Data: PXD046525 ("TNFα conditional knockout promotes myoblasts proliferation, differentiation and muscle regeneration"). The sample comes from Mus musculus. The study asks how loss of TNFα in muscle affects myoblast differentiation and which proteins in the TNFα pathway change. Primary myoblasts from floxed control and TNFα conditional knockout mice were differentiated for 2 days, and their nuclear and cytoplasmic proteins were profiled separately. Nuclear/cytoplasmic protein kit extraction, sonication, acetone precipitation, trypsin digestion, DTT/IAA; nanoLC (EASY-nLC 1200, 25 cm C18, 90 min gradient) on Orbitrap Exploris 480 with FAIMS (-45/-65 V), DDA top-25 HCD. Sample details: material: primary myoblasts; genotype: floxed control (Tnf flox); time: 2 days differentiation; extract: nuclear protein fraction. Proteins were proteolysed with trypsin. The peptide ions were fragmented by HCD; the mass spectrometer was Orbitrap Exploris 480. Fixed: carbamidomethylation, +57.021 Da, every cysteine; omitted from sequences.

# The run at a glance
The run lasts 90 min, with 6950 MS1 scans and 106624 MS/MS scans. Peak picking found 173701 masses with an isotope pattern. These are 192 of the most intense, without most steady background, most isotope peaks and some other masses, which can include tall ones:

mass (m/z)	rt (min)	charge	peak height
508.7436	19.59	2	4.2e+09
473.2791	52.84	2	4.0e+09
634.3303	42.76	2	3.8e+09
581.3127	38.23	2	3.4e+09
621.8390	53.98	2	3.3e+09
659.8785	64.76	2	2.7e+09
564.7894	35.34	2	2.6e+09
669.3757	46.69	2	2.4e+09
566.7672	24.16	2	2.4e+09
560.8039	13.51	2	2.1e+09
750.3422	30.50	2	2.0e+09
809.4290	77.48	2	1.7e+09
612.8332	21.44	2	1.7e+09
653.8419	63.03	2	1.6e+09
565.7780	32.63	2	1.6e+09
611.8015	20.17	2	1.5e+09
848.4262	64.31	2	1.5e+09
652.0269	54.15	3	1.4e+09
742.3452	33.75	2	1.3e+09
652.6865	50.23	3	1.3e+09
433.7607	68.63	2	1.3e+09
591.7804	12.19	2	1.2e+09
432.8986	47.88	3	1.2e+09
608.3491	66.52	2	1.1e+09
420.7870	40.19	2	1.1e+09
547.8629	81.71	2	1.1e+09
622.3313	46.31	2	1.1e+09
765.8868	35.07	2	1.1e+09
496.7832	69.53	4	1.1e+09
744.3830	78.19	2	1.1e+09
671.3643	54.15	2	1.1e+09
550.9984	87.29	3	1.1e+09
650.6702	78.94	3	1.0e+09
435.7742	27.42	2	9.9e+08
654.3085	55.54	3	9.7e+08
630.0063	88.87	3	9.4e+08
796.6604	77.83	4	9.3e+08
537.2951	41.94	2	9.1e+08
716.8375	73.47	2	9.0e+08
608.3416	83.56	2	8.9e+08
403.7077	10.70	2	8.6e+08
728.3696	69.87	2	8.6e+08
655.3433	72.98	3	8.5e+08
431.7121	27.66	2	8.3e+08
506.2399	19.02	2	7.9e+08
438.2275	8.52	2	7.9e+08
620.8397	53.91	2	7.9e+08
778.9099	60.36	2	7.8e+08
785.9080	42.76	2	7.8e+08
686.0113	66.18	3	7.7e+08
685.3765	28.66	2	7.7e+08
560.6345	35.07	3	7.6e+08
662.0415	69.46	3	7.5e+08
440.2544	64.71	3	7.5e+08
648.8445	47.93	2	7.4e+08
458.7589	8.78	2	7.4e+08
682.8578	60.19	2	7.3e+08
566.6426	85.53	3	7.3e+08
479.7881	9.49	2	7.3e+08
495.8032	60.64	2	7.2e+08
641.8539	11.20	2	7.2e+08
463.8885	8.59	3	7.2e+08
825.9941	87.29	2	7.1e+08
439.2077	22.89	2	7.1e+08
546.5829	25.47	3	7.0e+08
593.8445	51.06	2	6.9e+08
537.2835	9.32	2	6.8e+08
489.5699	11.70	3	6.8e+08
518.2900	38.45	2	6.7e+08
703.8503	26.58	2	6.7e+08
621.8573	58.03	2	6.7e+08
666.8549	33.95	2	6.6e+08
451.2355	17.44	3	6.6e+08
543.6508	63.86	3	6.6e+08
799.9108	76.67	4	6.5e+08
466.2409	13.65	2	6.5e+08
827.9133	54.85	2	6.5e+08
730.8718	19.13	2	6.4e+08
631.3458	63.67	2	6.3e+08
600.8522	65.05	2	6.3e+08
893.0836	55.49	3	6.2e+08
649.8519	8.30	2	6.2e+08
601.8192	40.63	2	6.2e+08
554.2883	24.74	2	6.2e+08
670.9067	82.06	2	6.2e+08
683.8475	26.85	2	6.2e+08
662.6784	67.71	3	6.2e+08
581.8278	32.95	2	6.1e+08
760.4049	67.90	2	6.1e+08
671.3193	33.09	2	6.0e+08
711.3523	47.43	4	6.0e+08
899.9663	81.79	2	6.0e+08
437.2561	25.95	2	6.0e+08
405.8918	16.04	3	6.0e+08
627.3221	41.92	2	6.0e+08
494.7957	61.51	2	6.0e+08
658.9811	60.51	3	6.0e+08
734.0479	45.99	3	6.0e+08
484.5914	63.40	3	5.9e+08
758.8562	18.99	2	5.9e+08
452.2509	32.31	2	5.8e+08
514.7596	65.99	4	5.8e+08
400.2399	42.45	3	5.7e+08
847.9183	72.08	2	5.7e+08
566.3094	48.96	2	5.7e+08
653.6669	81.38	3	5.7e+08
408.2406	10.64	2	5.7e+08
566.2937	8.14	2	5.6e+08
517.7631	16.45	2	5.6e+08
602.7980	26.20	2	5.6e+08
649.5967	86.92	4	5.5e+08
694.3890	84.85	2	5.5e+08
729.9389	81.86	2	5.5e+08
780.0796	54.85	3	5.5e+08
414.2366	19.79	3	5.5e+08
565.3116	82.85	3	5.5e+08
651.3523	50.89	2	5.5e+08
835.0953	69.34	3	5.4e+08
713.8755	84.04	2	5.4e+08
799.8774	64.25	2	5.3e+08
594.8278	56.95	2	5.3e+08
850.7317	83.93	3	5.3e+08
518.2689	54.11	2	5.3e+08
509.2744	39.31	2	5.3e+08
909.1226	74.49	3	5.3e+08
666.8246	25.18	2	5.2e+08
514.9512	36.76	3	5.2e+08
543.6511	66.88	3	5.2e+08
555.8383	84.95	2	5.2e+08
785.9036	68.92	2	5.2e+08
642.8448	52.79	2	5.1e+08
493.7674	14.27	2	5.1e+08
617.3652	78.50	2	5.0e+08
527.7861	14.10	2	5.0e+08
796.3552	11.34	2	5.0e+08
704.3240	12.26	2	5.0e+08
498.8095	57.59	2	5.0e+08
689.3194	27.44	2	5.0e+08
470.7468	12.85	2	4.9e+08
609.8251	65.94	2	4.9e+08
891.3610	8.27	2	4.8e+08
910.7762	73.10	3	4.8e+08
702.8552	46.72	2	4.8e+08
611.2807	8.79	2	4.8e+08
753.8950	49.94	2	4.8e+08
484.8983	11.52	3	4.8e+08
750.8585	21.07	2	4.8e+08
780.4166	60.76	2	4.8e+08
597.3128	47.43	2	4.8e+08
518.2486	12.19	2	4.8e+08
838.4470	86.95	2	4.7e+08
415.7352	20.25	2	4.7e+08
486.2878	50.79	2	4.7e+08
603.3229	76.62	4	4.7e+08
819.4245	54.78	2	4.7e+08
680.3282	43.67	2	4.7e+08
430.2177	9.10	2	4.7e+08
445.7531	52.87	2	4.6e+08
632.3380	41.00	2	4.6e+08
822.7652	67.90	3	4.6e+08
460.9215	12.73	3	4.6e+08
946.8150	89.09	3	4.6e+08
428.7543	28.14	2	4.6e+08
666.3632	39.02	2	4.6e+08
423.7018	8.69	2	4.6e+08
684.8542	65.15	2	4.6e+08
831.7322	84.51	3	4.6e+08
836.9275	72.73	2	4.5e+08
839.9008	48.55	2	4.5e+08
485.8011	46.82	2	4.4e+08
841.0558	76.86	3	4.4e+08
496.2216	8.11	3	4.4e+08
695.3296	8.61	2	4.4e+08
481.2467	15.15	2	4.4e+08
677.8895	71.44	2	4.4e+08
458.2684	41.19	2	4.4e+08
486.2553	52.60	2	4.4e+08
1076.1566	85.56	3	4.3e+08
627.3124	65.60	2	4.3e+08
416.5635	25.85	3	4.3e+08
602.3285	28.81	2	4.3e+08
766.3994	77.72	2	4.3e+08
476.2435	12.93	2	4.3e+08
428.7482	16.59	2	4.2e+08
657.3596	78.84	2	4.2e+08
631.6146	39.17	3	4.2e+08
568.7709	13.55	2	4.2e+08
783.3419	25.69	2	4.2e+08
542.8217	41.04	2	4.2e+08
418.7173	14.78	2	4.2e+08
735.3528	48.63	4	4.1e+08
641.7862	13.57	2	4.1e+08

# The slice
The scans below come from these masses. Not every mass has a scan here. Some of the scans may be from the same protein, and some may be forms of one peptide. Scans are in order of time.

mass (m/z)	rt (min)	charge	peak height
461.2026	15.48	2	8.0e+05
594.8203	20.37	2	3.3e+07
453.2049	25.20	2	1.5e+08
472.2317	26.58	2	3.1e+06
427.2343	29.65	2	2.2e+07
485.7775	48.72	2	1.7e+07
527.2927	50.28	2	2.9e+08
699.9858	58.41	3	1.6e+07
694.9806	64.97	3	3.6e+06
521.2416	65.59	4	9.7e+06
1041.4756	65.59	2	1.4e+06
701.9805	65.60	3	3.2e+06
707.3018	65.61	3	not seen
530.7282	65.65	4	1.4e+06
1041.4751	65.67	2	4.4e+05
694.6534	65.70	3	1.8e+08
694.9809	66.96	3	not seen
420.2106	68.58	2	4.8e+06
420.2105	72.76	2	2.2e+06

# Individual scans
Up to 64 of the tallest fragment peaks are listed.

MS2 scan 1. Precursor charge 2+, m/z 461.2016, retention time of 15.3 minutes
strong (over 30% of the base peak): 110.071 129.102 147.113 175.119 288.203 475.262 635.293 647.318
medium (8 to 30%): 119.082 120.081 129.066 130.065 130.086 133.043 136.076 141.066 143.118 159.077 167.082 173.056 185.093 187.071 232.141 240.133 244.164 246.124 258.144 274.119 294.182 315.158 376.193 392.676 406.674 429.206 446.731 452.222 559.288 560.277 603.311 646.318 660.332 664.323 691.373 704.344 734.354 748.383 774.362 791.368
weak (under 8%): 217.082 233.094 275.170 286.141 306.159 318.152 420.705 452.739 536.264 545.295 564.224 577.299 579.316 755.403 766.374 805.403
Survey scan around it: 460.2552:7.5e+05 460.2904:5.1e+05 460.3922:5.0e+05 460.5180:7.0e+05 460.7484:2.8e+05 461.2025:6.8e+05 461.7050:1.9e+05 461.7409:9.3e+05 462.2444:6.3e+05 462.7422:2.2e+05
Assigned peaks: y1 +K (147.113), y2 +F (294.182), y6 (774.362), y1-H2O (129.102), y1-NH3 (130.086), b5-CH4SO (564.224), prec-CH4SO^2+ (429.206), imm. H (110.071), imm. F (120.081)
Possible identities:
#1 M(ox)PDMHFK - highly likely

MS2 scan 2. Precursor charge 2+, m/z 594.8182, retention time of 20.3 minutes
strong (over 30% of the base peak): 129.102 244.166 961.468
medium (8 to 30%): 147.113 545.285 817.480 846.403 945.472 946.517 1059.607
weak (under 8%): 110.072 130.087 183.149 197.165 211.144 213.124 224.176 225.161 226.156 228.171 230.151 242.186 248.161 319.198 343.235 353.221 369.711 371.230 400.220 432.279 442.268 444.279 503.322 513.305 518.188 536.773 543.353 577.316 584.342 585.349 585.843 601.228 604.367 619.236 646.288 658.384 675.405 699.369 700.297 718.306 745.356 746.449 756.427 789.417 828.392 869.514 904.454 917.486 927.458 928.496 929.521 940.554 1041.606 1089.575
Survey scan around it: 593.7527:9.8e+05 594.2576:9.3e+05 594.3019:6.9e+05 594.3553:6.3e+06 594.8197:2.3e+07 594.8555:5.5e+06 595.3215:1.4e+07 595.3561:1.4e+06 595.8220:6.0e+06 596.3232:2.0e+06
Assigned peaks: y1 +K (147.113), y2 +P (244.166), y3 +V (343.235), y4 +T (444.279), y5 +V (543.353), y6 +D (658.384), y7 +M (789.417), y8 +D (904.454), y9 +G (961.468), y10^2+ +K (545.285), b2 +VK (228.171), b4 +GD (400.220), b6 +MD (646.288), b7 +V (745.356), b8 +T (846.403), b9 +V (945.472), y1-H2O (129.102), y1-NH3 (130.087), y2-H2O (226.156), y10-NH3^2+ (536.773), b2-NH3 (211.144), b8-H2O (828.392), b9-H2O (927.458)
Possible identities:
#1 VKGDMDVTVPK - almost certain
Another precursor seems to contribute: KLEAAATALATK/2 at m/z 594.35, with b2 (242.186), y2 (248.161), y3 (319.198), b3 (371.230), y4 (432.279), b4 (442.268), y5 (503.322), b5 (513.305), b6 (584.342), y6 (604.367), y7 (675.405), b8 (756.427), y9 (817.480), b9 (869.514), b10 (940.554), y10 (946.517), y11 (1059.607)

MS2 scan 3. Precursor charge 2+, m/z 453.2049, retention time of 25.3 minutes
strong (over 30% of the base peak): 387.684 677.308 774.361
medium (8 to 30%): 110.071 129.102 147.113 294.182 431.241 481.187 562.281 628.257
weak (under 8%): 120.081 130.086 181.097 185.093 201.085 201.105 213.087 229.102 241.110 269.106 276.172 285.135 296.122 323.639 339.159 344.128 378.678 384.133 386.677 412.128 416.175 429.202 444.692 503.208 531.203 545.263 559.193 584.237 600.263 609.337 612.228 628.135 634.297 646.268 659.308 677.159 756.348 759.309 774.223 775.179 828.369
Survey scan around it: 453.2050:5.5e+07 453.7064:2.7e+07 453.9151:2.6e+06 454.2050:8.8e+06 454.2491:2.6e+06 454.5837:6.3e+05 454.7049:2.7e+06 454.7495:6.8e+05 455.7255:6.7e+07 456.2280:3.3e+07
Against scan 1, this peptide measures about 15.99 Da lighter. Recurring here: scan 1's y1, y2 and y6.
Assigned peaks: y1 +K (147.113), y2 +F (294.182), y3 +H (431.241), y4 +M (562.281), y5 +D (677.308), y5^2+ (339.159), y6 +P (774.361), y6^2+ (387.684), b2 +MP (229.102), b3 +D (344.128), b5 +MH (612.228), y1-H2O (129.102), y1-NH3 (130.086), y2-H2O (276.172), y6-H2O (756.348), y6-H2O^2+ (378.678), a2 (201.105), a5 (584.237), prec-NH3^2+ (444.692), internal PD-CO (185.093), internal PD (213.087), internal MH-CO (241.110), internal MH (269.106), internal HF (285.135), internal DMH (384.133), internal MHF (416.175), internal PDMH (481.187), internal DMHF (531.203), internal PDMHF (628.257), imm. H (110.071), imm. F (120.081)
Possible identities:
#1 MPDMHFK - almost certain

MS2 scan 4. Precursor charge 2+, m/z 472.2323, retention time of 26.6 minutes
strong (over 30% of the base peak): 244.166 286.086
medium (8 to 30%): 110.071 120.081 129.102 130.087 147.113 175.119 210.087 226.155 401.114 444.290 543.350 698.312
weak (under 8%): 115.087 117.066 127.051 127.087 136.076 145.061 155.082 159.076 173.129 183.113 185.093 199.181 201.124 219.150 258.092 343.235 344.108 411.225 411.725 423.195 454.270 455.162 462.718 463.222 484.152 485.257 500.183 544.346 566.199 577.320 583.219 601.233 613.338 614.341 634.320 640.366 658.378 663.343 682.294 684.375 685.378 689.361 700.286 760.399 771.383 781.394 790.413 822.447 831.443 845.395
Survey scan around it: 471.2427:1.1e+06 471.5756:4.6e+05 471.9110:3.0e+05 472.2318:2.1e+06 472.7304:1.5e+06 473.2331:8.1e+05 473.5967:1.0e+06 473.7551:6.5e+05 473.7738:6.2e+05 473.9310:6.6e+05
Relative to scan 2, the neutral mass is about 245.17 Da lighter. Recurring here: that scan's y1, y2, y3, y5 and y6. Shifted by that mass: scan 2's b6 to 401.114 (b4 here), b7 to 500.183 (b5 here), b8 to 601.233 (b6 here).
Assigned peaks: y1 +K (147.113), y2 +P (244.166), y3 +V (343.235), y5 +VT (543.350), y6 +D (658.378), b3 +GD(-h2o)M (286.086), b4 +D (401.114), b5 +V (500.183), b6 +T (601.233), y1-H2O (129.102), y1-NH3 (130.087), y2-H2O (226.155), y6-H2O (640.366), b6-H2O (583.219), b7-H2O (682.294), a2 (127.051), a3 (258.092), prec-H2O^2+ (463.222), internal VT-CO (173.129), internal VT-H2O (183.113), internal VT (201.124)
Possible identities:
#1 GD(-h2o)MDVTVPK - highly likely

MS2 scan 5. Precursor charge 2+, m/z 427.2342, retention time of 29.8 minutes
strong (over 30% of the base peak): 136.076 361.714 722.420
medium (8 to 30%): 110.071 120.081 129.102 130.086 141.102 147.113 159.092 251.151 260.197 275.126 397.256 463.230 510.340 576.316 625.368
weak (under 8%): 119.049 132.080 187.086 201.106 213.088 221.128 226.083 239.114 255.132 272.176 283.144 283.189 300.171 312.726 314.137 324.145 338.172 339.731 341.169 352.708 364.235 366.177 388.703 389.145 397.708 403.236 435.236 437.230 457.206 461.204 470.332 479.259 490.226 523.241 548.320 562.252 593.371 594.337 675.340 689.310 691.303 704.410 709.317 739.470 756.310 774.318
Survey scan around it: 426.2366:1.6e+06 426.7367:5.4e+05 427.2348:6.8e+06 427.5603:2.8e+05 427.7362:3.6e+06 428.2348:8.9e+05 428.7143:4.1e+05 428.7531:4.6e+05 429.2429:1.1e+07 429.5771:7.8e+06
Assigned peaks: y1 +K (147.113), y2 +L (260.197), y3 +H (397.256), y4 +L (510.340), y5 +D (625.368), y6 +P (722.420), y6^2+ (361.714), y1-H2O (129.102), y1-NH3 (130.086), y6-H2O (704.410), y6-H2O^2+ (352.708), a2 (201.106), internal PD (213.088), internal LH (251.151), internal LHL (364.235), internal DLH (366.177), internal PDLH (463.230), internal DLHL (479.259), internal PDLHL (576.316), imm. H (110.071)
Possible identities:
#1 MPDLHLK - almost certain

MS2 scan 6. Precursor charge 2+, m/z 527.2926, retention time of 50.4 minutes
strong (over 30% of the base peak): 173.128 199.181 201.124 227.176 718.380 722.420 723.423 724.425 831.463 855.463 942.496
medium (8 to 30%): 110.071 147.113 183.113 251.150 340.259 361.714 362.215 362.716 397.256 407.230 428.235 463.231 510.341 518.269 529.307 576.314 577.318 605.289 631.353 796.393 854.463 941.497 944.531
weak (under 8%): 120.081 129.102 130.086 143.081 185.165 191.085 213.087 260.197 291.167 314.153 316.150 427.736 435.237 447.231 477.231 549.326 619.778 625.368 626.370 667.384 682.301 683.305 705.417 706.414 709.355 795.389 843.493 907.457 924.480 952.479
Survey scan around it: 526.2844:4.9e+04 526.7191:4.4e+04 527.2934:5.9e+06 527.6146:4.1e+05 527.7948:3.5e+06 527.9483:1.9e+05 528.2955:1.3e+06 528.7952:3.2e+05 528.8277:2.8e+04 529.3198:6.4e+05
Compared with scan 5, this peptide measures about 200.12 Da heavier. Recurring here: scan 5's y1, y2, y3, y4, y5, y6 and y6^2+.
Assigned peaks: y1 +K (147.113), y2 +L (260.197), y3 +H (397.256), y4 +L (510.341), y5 +D (625.368), y6 +P (722.420), y6^2+ (361.714), b2 +IS (201.124), y1-H2O (129.102), y1-NH3 (130.086), b2-H2O (183.113), b3-H2O (314.153), a2 (173.128), internal PDLH (463.231), internal PDLHL (576.314), imm. H (110.071)
Possible identities:
#1 ISMPDLHLK - almost certain

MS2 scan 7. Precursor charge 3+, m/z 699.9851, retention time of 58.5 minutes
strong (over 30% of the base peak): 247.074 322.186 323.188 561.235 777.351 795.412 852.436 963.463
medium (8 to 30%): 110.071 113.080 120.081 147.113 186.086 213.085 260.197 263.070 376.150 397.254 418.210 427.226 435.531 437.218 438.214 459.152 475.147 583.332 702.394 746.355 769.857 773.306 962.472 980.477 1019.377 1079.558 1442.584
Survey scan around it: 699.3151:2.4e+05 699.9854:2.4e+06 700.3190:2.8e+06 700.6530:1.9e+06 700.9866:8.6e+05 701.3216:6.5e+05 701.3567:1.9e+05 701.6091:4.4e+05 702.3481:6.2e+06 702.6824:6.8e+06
Assigned peaks: y1 +K (147.113), y2 +L (260.197), y3 +H (397.254), y4 +W (583.332), y6 +PD (795.412), y7 +G (852.436), y9 +VQ (1079.558), y13^2+ (777.351), b2 +MD (247.074), b9 (1019.377), y7-NH3^2+ (418.210), y8-H2O (962.472), y8-NH3 (963.463), internal NA (186.086), internal PD (213.085), internal DM(ox) (263.070), internal PDM(ox)D (475.147), imm. H (110.071)
Possible identities:
#1 MDINAPDM(ox)DVQGPDWHLK - more likely than not
#2 M(ox)DINAPDMDVQGPDWHLK - less likely

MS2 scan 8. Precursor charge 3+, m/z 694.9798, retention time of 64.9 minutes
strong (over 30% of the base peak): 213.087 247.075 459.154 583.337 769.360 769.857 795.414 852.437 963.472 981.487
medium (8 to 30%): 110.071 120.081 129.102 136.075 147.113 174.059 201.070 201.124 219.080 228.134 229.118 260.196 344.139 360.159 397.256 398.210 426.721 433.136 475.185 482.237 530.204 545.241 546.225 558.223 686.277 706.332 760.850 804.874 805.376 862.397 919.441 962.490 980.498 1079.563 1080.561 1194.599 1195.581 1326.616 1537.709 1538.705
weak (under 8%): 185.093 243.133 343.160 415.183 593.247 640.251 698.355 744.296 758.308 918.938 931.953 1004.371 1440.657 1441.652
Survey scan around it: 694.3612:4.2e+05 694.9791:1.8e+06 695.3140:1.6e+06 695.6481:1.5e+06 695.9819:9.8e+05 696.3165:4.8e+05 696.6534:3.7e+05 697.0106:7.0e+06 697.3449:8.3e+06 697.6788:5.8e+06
Assigned peaks: y1 +K (147.113), y2 +L (260.196), y3 +H (397.256), y4 +W (583.337), y5 +D (698.355), y6 +P (795.414), y6^2+ (398.210), y7 +G (852.437), y7^2+ (426.721), y8 +Q (980.498), y9 +V (1079.563), y10 +D (1194.599), y12 +DM (1440.657), y13 +P (1537.709), y13^2+ (769.360), y14^2+ +A (804.874), y15^2+ +N(deam) (862.397), y16^2+ +I (918.938), b2 +MD (247.075), b3 +I (360.159), b4 +N(deam) (475.185), b5 +A (546.225), b7 +PD (758.308), b9 +MD (1004.371), y1-H2O (129.102), y8-H2O (962.490), y8-NH3 (963.472), y8-NH3^2+ (482.237), y13-NH3^2+ (760.850), a2 (219.080), internal PD-CO (185.093), internal DI-CO (201.124), internal PD (213.087), internal VQ (228.134), internal DI (229.118), internal DVQ (343.160), internal DIN(deam)A (415.183), internal PDMD (459.154), internal PDMDV (558.223), internal PDMDVQ (686.277), imm. H (110.071), y13^2+ M+1 (769.857), y14^2+ M+1 (805.376), y16^2+ M+1 (919.441), y9 M+1 (1080.561), y12 M+1 (1441.652), y13 M+1 (1538.705)
Possible identities:
#1 MDIN(deam)APDMDVQGPDWHLK - almost certain

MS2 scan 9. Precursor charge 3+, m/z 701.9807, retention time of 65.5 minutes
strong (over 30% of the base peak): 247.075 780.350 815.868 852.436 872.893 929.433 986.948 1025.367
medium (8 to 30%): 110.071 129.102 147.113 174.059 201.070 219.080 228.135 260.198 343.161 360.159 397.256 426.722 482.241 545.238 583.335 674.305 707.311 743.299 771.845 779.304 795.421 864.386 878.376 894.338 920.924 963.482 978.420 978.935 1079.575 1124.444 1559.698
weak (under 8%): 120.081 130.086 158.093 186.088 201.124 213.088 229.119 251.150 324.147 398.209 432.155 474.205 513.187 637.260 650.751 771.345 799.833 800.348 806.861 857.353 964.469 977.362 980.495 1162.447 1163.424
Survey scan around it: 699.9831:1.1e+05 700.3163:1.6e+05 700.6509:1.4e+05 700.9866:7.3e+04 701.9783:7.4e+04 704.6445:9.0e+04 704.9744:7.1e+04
Compared with scan 8, this peptide measures about 21.00 Da heavier. Shared peaks include scan 8's y3, y4, y6, y6^2+, y7, y7^2+, y8 and y9. Moved by the same mass, divided by the ion's charge: scan 8's b9 to 1025.367, y15^2+ to 872.893, y16^2+ to 929.433.
Assigned peaks: y1 +K (147.113), y2 +L (260.198), y3 +H (397.256), y4 +W (583.335), y6 +PD (795.421), y6^2+ (398.209), y7 +G (852.436), y7^2+ (426.722), y8 +Q (980.495), y9 +V (1079.575), y11^2+ +MD(na) (674.305), y13 +PD (1559.698), y13^2+ (780.350), y14^2+ +A (815.868), y15^2+ +N (872.893), y16^2+ +I (929.433), y17^2+ +D (986.948), b2 +MD (247.075), b3 +I (360.159), b4 +N (474.205), b5 +A (545.238), b9 (1025.367), b10 +V (1124.444), y1-H2O (129.102), y1-NH3 (130.086), y8-NH3^2+ (482.241), y13-H2O^2+ (771.345), y13-NH3^2+ (771.845), y14-H2O^2+ (806.861), y15-NH3^2+ (864.386), y16-NH3^2+ (920.924), a2 (219.080), internal NA-CO (158.093), internal NA (186.088), internal DI-CO (201.124), internal PD (213.088), internal IN (228.135), internal DI (229.119), internal HL (251.150), internal WH (324.147), internal DIN (343.161), imm. H (110.071)
Possible identities:
#1 MDINAPDMDVQGPDWHLK, carrying a sodium ion in place of a proton (+21.982 Da) at an undetermined site - highly likely

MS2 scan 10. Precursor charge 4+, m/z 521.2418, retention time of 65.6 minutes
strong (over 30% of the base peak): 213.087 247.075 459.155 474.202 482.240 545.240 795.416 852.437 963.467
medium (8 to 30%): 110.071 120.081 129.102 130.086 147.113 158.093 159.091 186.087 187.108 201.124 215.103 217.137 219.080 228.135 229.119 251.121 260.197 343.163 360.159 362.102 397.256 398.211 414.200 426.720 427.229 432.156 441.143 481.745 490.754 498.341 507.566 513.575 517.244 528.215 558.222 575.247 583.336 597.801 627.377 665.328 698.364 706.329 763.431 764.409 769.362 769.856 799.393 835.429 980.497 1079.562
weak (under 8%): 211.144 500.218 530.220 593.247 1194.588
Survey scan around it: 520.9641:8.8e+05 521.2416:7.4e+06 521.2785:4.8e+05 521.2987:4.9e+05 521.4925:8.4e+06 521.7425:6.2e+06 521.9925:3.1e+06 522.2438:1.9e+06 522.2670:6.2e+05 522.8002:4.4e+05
Compared with scan 8, this peptide measures about 0.98 Da lighter. The peaks in common include scan 8's y6, y6^2+, y7, y7^2+, y8, y9, y10 and y13^2+. Shifted by that mass: scan 8's b4 to 474.202, b5 to 545.240.
Assigned peaks: y1 +K (147.113), y2 +L (260.197), y3 +H (397.256), y4 +W (583.336), y5 +D (698.364), y6 +P (795.416), y6^2+ (398.211), y7 +G (852.437), y7^2+ (426.720), y8 +Q (980.497), y8^2+ (490.754), y9 +V (1079.562), y10 +D (1194.588), y10^2+ (597.801), y13^2+ +PDM (769.362), b2 +MD (247.075), b3 +I (360.159), b4 +N (474.202), b5 +A (545.240), y1-H2O (129.102), y1-NH3 (130.086), y8-NH3 (963.467), y8-H2O^2+ (481.745), y8-NH3^2+ (482.240), b5-NH3 (528.215), a2 (219.080), a5 (517.244), internal NA-CO (158.093), internal NA (186.087), internal DV-CO (187.108), internal DI-CO (201.124), internal PD (213.087), internal DV (215.103), internal IN (228.135), internal DI (229.119), internal DIN (343.163), internal DMD (362.102), internal DINA (414.200), internal PDMD (459.155), internal PDMDV (558.222), imm. H (110.071), imm. W (159.091), y13^2+ M+1 (769.856)
Possible identities:
#1 MDINAPDMDVQGPDWHLK - almost certain

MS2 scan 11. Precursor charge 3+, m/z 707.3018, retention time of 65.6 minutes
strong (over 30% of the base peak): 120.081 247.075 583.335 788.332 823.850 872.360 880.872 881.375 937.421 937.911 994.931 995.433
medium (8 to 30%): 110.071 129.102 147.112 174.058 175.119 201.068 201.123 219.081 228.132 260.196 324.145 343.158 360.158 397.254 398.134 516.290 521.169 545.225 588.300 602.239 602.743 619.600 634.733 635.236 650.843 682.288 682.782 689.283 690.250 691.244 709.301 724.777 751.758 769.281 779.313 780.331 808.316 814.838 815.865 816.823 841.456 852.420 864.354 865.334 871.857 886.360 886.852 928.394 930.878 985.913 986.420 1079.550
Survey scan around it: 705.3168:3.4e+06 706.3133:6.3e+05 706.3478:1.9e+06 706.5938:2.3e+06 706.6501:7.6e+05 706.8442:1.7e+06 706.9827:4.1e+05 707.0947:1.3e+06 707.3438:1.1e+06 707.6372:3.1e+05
Against scan 10, this peptide measures about 37.95 Da heavier. Recurring here: that scan's b2, b3, y1, y2, y3, y4, y7 and y9. Shifted by that mass, divided by the ion's charge: that scan's y13^2+ to 788.332.
Assigned peaks: y1 +K (147.112), y2 +L (260.196), y3 +H (397.254), y4 +W (583.335), y7 +GPD (852.420), y9 +VQ (1079.550), y11^2+ +MD(ca) (682.288), y13^2+ +PD (788.332), y14^2+ +A (823.850), y15^2+ +N (880.872), y16^2+ +I (937.421), y17^2+ +D (994.931), b2 +MD (247.075), b3 +I (360.158), y1-H2O (129.102), y13-H2O^2+ (779.313), y14-H2O^2+ (814.838), y15-H2O^2+ (871.857), y15-NH3^2+ (872.360), y16-H2O^2+ (928.394), y17-H2O^2+ (985.913), y17-NH3^2+ (986.420), a2 (219.081), internal IN (228.132), internal WH (324.145), internal DIN (343.158), imm. H (110.071), y15^2+ M+1 (881.375), y17^2+ M+1 (995.433)
Possible identities:
#1 MDINAPDMDVQGPDWHLK with a calcium ion in place of two protons (+37.947 Da); the site is not settled - highly likely

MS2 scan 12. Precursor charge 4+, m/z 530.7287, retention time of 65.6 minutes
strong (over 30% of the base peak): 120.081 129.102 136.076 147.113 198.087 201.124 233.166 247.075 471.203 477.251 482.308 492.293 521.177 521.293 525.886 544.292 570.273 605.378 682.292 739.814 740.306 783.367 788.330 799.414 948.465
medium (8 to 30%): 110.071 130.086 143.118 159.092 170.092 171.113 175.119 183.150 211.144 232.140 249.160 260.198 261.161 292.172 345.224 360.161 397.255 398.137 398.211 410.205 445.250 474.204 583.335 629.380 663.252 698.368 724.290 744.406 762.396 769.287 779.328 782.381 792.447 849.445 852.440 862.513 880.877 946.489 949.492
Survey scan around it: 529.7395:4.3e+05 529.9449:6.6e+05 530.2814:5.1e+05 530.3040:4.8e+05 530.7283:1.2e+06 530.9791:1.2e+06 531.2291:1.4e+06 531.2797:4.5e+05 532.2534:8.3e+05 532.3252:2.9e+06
Same neutral mass as scan 11, at another charge and at about the same time. Shared peaks include scan 11's b3, y1, y2, y3, y4, y11^2+, y13^2+ and y15^2+.
Assigned peaks: y1 +K (147.113), y2 +L (260.198), y3 +H (397.255), y4 +W (583.335), y4^2+ (292.172), y5 +D (698.368), y6^2+ +P (398.211), y7 +G (852.440), y11^2+ (682.292), y12^2+ +D (739.814), y13^2+ +P (788.330), y13^3+ (525.886), y15^2+ +NA (880.877), b2 +MD (247.075), b3 +I (360.161), b4 +N (474.204), y1-H2O (129.102), y1-NH3 (130.086), y13-H2O^2+ (779.328), b7-NH3 (740.306), imm. H (110.071), imm. W (159.092)
Possible identities:
#1 MDINAPDMDVQGPDWHLK with a calcium ion in place of two protons (+37.947 Da); the site is not settled - highly likely

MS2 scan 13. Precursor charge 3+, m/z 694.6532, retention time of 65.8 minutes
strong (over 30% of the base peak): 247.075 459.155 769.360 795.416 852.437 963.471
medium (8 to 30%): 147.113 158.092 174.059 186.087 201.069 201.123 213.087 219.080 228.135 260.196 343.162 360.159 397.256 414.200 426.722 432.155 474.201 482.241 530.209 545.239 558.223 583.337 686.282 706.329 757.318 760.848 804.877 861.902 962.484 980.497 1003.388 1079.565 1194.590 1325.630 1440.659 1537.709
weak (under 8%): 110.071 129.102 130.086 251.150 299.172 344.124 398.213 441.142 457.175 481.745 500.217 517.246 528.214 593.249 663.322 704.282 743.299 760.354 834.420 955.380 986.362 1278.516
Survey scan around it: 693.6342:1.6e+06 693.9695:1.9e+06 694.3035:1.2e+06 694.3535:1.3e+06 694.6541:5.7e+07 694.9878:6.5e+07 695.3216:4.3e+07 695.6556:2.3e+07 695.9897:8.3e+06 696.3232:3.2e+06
Same neutral mass as scan 10, at another charge and at about the same time. Recurring here: scan 10's y6, y6^2+, y7, y7^2+, y8, y9, y10 and y13^2+.
Assigned peaks: y1 +K (147.113), y2 +L (260.196), y3 +H (397.256), y4 +W (583.337), y6 +PD (795.416), y6^2+ (398.213), y7 +G (852.437), y7^2+ (426.722), y8 +Q (980.497), y9 +V (1079.565), y10 +D (1194.590), y11 +M (1325.630), y11^2+ (663.322), y12 +D (1440.659), y13 +P (1537.709), y13^2+ (769.360), y14^2+ +A (804.877), y15^2+ +N (861.902), b2 +MD (247.075), b3 +I (360.159), b4 +N (474.201), b5 +A (545.239), b7 +PD (757.318), b9 +MD (1003.388), y1-H2O (129.102), y1-NH3 (130.086), y7-H2O (834.420), y8-H2O (962.484), y8-NH3 (963.471), y8-H2O^2+ (481.745), y8-NH3^2+ (482.241), y13-H2O^2+ (760.354), y13-NH3^2+ (760.848), b4-NH3 (457.175), b5-NH3 (528.214), b9-NH3 (986.362), a2 (219.080), a5 (517.246), internal NA-CO (158.092), internal NA (186.087), internal PD (213.087), internal IN (228.135), internal HL (251.150), internal INA (299.172), internal DIN (343.162), internal DINA (414.200), internal PDMD (459.155), internal PDMDV (558.223), internal PDMDVQ (686.282), imm. H (110.071)
Possible identities:
#1 MDINAPDMDVQGPDWHLK - almost certain

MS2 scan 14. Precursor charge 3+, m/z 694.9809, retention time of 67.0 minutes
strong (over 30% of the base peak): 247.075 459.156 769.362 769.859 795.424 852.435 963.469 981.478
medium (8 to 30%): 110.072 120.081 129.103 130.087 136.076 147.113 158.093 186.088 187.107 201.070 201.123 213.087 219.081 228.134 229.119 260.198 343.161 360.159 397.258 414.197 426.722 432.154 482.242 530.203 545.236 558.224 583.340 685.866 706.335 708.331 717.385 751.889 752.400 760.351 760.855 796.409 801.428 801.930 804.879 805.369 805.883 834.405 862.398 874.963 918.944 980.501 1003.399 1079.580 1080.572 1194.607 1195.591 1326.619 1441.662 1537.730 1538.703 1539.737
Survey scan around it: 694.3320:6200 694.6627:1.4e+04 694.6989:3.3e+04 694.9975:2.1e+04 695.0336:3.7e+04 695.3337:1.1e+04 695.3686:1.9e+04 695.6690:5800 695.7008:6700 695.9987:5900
Assigned peaks: y1 +K (147.113), y2 +L (260.198), y3 +H (397.258), y4 +W (583.340), y6 +PD (795.424), y7 +G (852.435), y7^2+ (426.722), y8 +Q(deam) (981.478), y10 +DV (1195.591), y11 +M (1326.619), y12 +D (1441.662), y13 +P (1538.703), y13^2+ (769.859), y14^2+ +A (805.369), y15^2+ +N (862.398), y16^2+ +I (918.944), b2 +MD (247.075), b3 +I (360.159), b5 +NA (545.236), b9 (1003.399), y1-H2O (129.103), y1-NH3 (130.087), y8-H2O (963.469), y8-H2O^2+ (482.242), y13-H2O^2+ (760.855), a2 (219.081), internal NA-CO (158.093), internal NA (186.088), internal DI-CO (201.123), internal PD (213.087), internal IN (228.134), internal DI (229.119), internal DIN (343.161), internal PDMD (459.156), internal PDMDV (558.224), imm. H (110.072)
Possible identities:
#1 MDINAPDMDVQ(deam)GPDWHLK - about even

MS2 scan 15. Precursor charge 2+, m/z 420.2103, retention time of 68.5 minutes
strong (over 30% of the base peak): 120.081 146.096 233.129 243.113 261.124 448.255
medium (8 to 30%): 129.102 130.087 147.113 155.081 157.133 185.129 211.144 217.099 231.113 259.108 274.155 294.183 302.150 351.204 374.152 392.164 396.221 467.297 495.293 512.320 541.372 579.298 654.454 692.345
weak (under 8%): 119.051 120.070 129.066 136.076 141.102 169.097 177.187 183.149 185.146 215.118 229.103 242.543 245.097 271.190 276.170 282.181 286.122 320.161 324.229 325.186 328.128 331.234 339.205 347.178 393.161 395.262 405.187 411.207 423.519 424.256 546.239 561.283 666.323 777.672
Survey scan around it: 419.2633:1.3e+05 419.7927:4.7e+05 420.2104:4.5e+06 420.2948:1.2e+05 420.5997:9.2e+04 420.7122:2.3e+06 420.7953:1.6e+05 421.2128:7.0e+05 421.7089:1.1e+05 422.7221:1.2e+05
Assigned peaks: y1 +K (147.113), y2 +F (294.183), y3 +G (351.204), y4 +P (448.255), y5 +M (579.298), y6 +S (666.323), b2 +(+26)-FS (261.124), b3 +M (392.164), b5 +PG (546.239), y1-H2O (129.102), y1-NH3 (130.087), y2-H2O (276.170), b2-H2O (243.113), b3-H2O (374.152), a1 (146.096), a2 (233.129), prec-H2O^2+ (411.207), internal PG (155.081), internal MP (229.103), internal MPG (286.122), internal PGF (302.150), imm. F (120.081)
Possible identities:
#1 (+26)-FSMPGFK - more likely than not

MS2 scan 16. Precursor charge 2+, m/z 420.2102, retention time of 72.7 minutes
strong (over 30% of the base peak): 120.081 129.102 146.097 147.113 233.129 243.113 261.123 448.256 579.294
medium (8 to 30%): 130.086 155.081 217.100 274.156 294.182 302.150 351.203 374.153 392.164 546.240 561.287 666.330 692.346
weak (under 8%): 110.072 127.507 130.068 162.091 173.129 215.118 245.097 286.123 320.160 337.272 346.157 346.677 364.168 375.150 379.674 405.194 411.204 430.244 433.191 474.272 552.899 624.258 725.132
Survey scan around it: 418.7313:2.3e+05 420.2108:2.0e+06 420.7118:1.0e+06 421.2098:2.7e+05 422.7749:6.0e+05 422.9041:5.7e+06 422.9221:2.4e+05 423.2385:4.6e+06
Assigned peaks: y1 +K (147.113), y2 +F (294.182), y3 +G (351.203), y4 +P (448.256), y5 +M (579.294), y6 +S (666.330), b2 +(+26)-FS (261.123), b3 +M (392.164), b5 +PG (546.240), y1-H2O (129.102), y1-NH3 (130.086), y4-H2O (430.244), b2-H2O (243.113), b3-H2O (374.153), a1 (146.097), a2 (233.129), a3 (364.168), prec-H2O^2+ (411.204), internal PG (155.081), internal MPG (286.123), internal PGF (302.150), internal MPGF (433.191), imm. F (120.081)
Possible identities:
#1 (+26)-FSMPGFK - highly likely

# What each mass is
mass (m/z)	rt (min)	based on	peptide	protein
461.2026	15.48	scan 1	M(ox)PDMHFK	Ahnak
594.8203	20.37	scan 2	VKGDMDVTVPK	Ahnak
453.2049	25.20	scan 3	MPDMHFK	Ahnak
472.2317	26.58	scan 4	GD(-h2o)MDVTVPK	Ahnak
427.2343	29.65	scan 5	MPDLHLK	Ahnak
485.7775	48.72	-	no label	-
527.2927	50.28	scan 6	ISMPDLHLK	Ahnak
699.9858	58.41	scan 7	MDINAPDM(ox)DVQGPDWHLK (site uncertain)	Ahnak
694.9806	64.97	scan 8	MDIN(deam)APDMDVQGPDWHLK	Ahnak
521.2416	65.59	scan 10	MDINAPDMDVQGPDWHLK	Ahnak
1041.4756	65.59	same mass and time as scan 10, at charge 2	MDINAPDMDVQGPDWHLK	Ahnak
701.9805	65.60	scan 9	MDINAPDMDVQGPDWHLK with a sodium ion in place of a proton (+21.982 Da); the site is not settled	Ahnak
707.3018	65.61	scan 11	MDINAPDMDVQGPDWHLK with a calcium ion in place of two protons (+37.947 Da) (unlocalised)	Ahnak
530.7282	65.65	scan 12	MDINAPDMDVQGPDWHLK plus a calcium ion in place of two protons (+37.947 Da), site not determined	Ahnak
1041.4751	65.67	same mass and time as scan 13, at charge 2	MDINAPDMDVQGPDWHLK	Ahnak
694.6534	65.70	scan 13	MDINAPDMDVQGPDWHLK	Ahnak
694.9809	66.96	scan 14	MDINAPDMDVQ(deam)GPDWHLK (only a guess)	Ahnak, if the peptide is right
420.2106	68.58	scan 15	(+26)-FSMPGFK (uncertain)	Ahnak, if the peptide is right
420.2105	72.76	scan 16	(+26)-FSMPGFK	Ahnak

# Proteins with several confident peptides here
- Scans 1, 2, 3, 4, 5, 6, 7, 8, 9, 10, 11, 12, 13 and 16: 7 peptides of AHNAK nucleoprotein (Ahnak, E9Q616). These scans cover residues 1184-1190, 1208-1218, 1261-1267, 1320-1328 and 1359-1376 of its 5656 residues. Scans 14 and 15 may belong here too.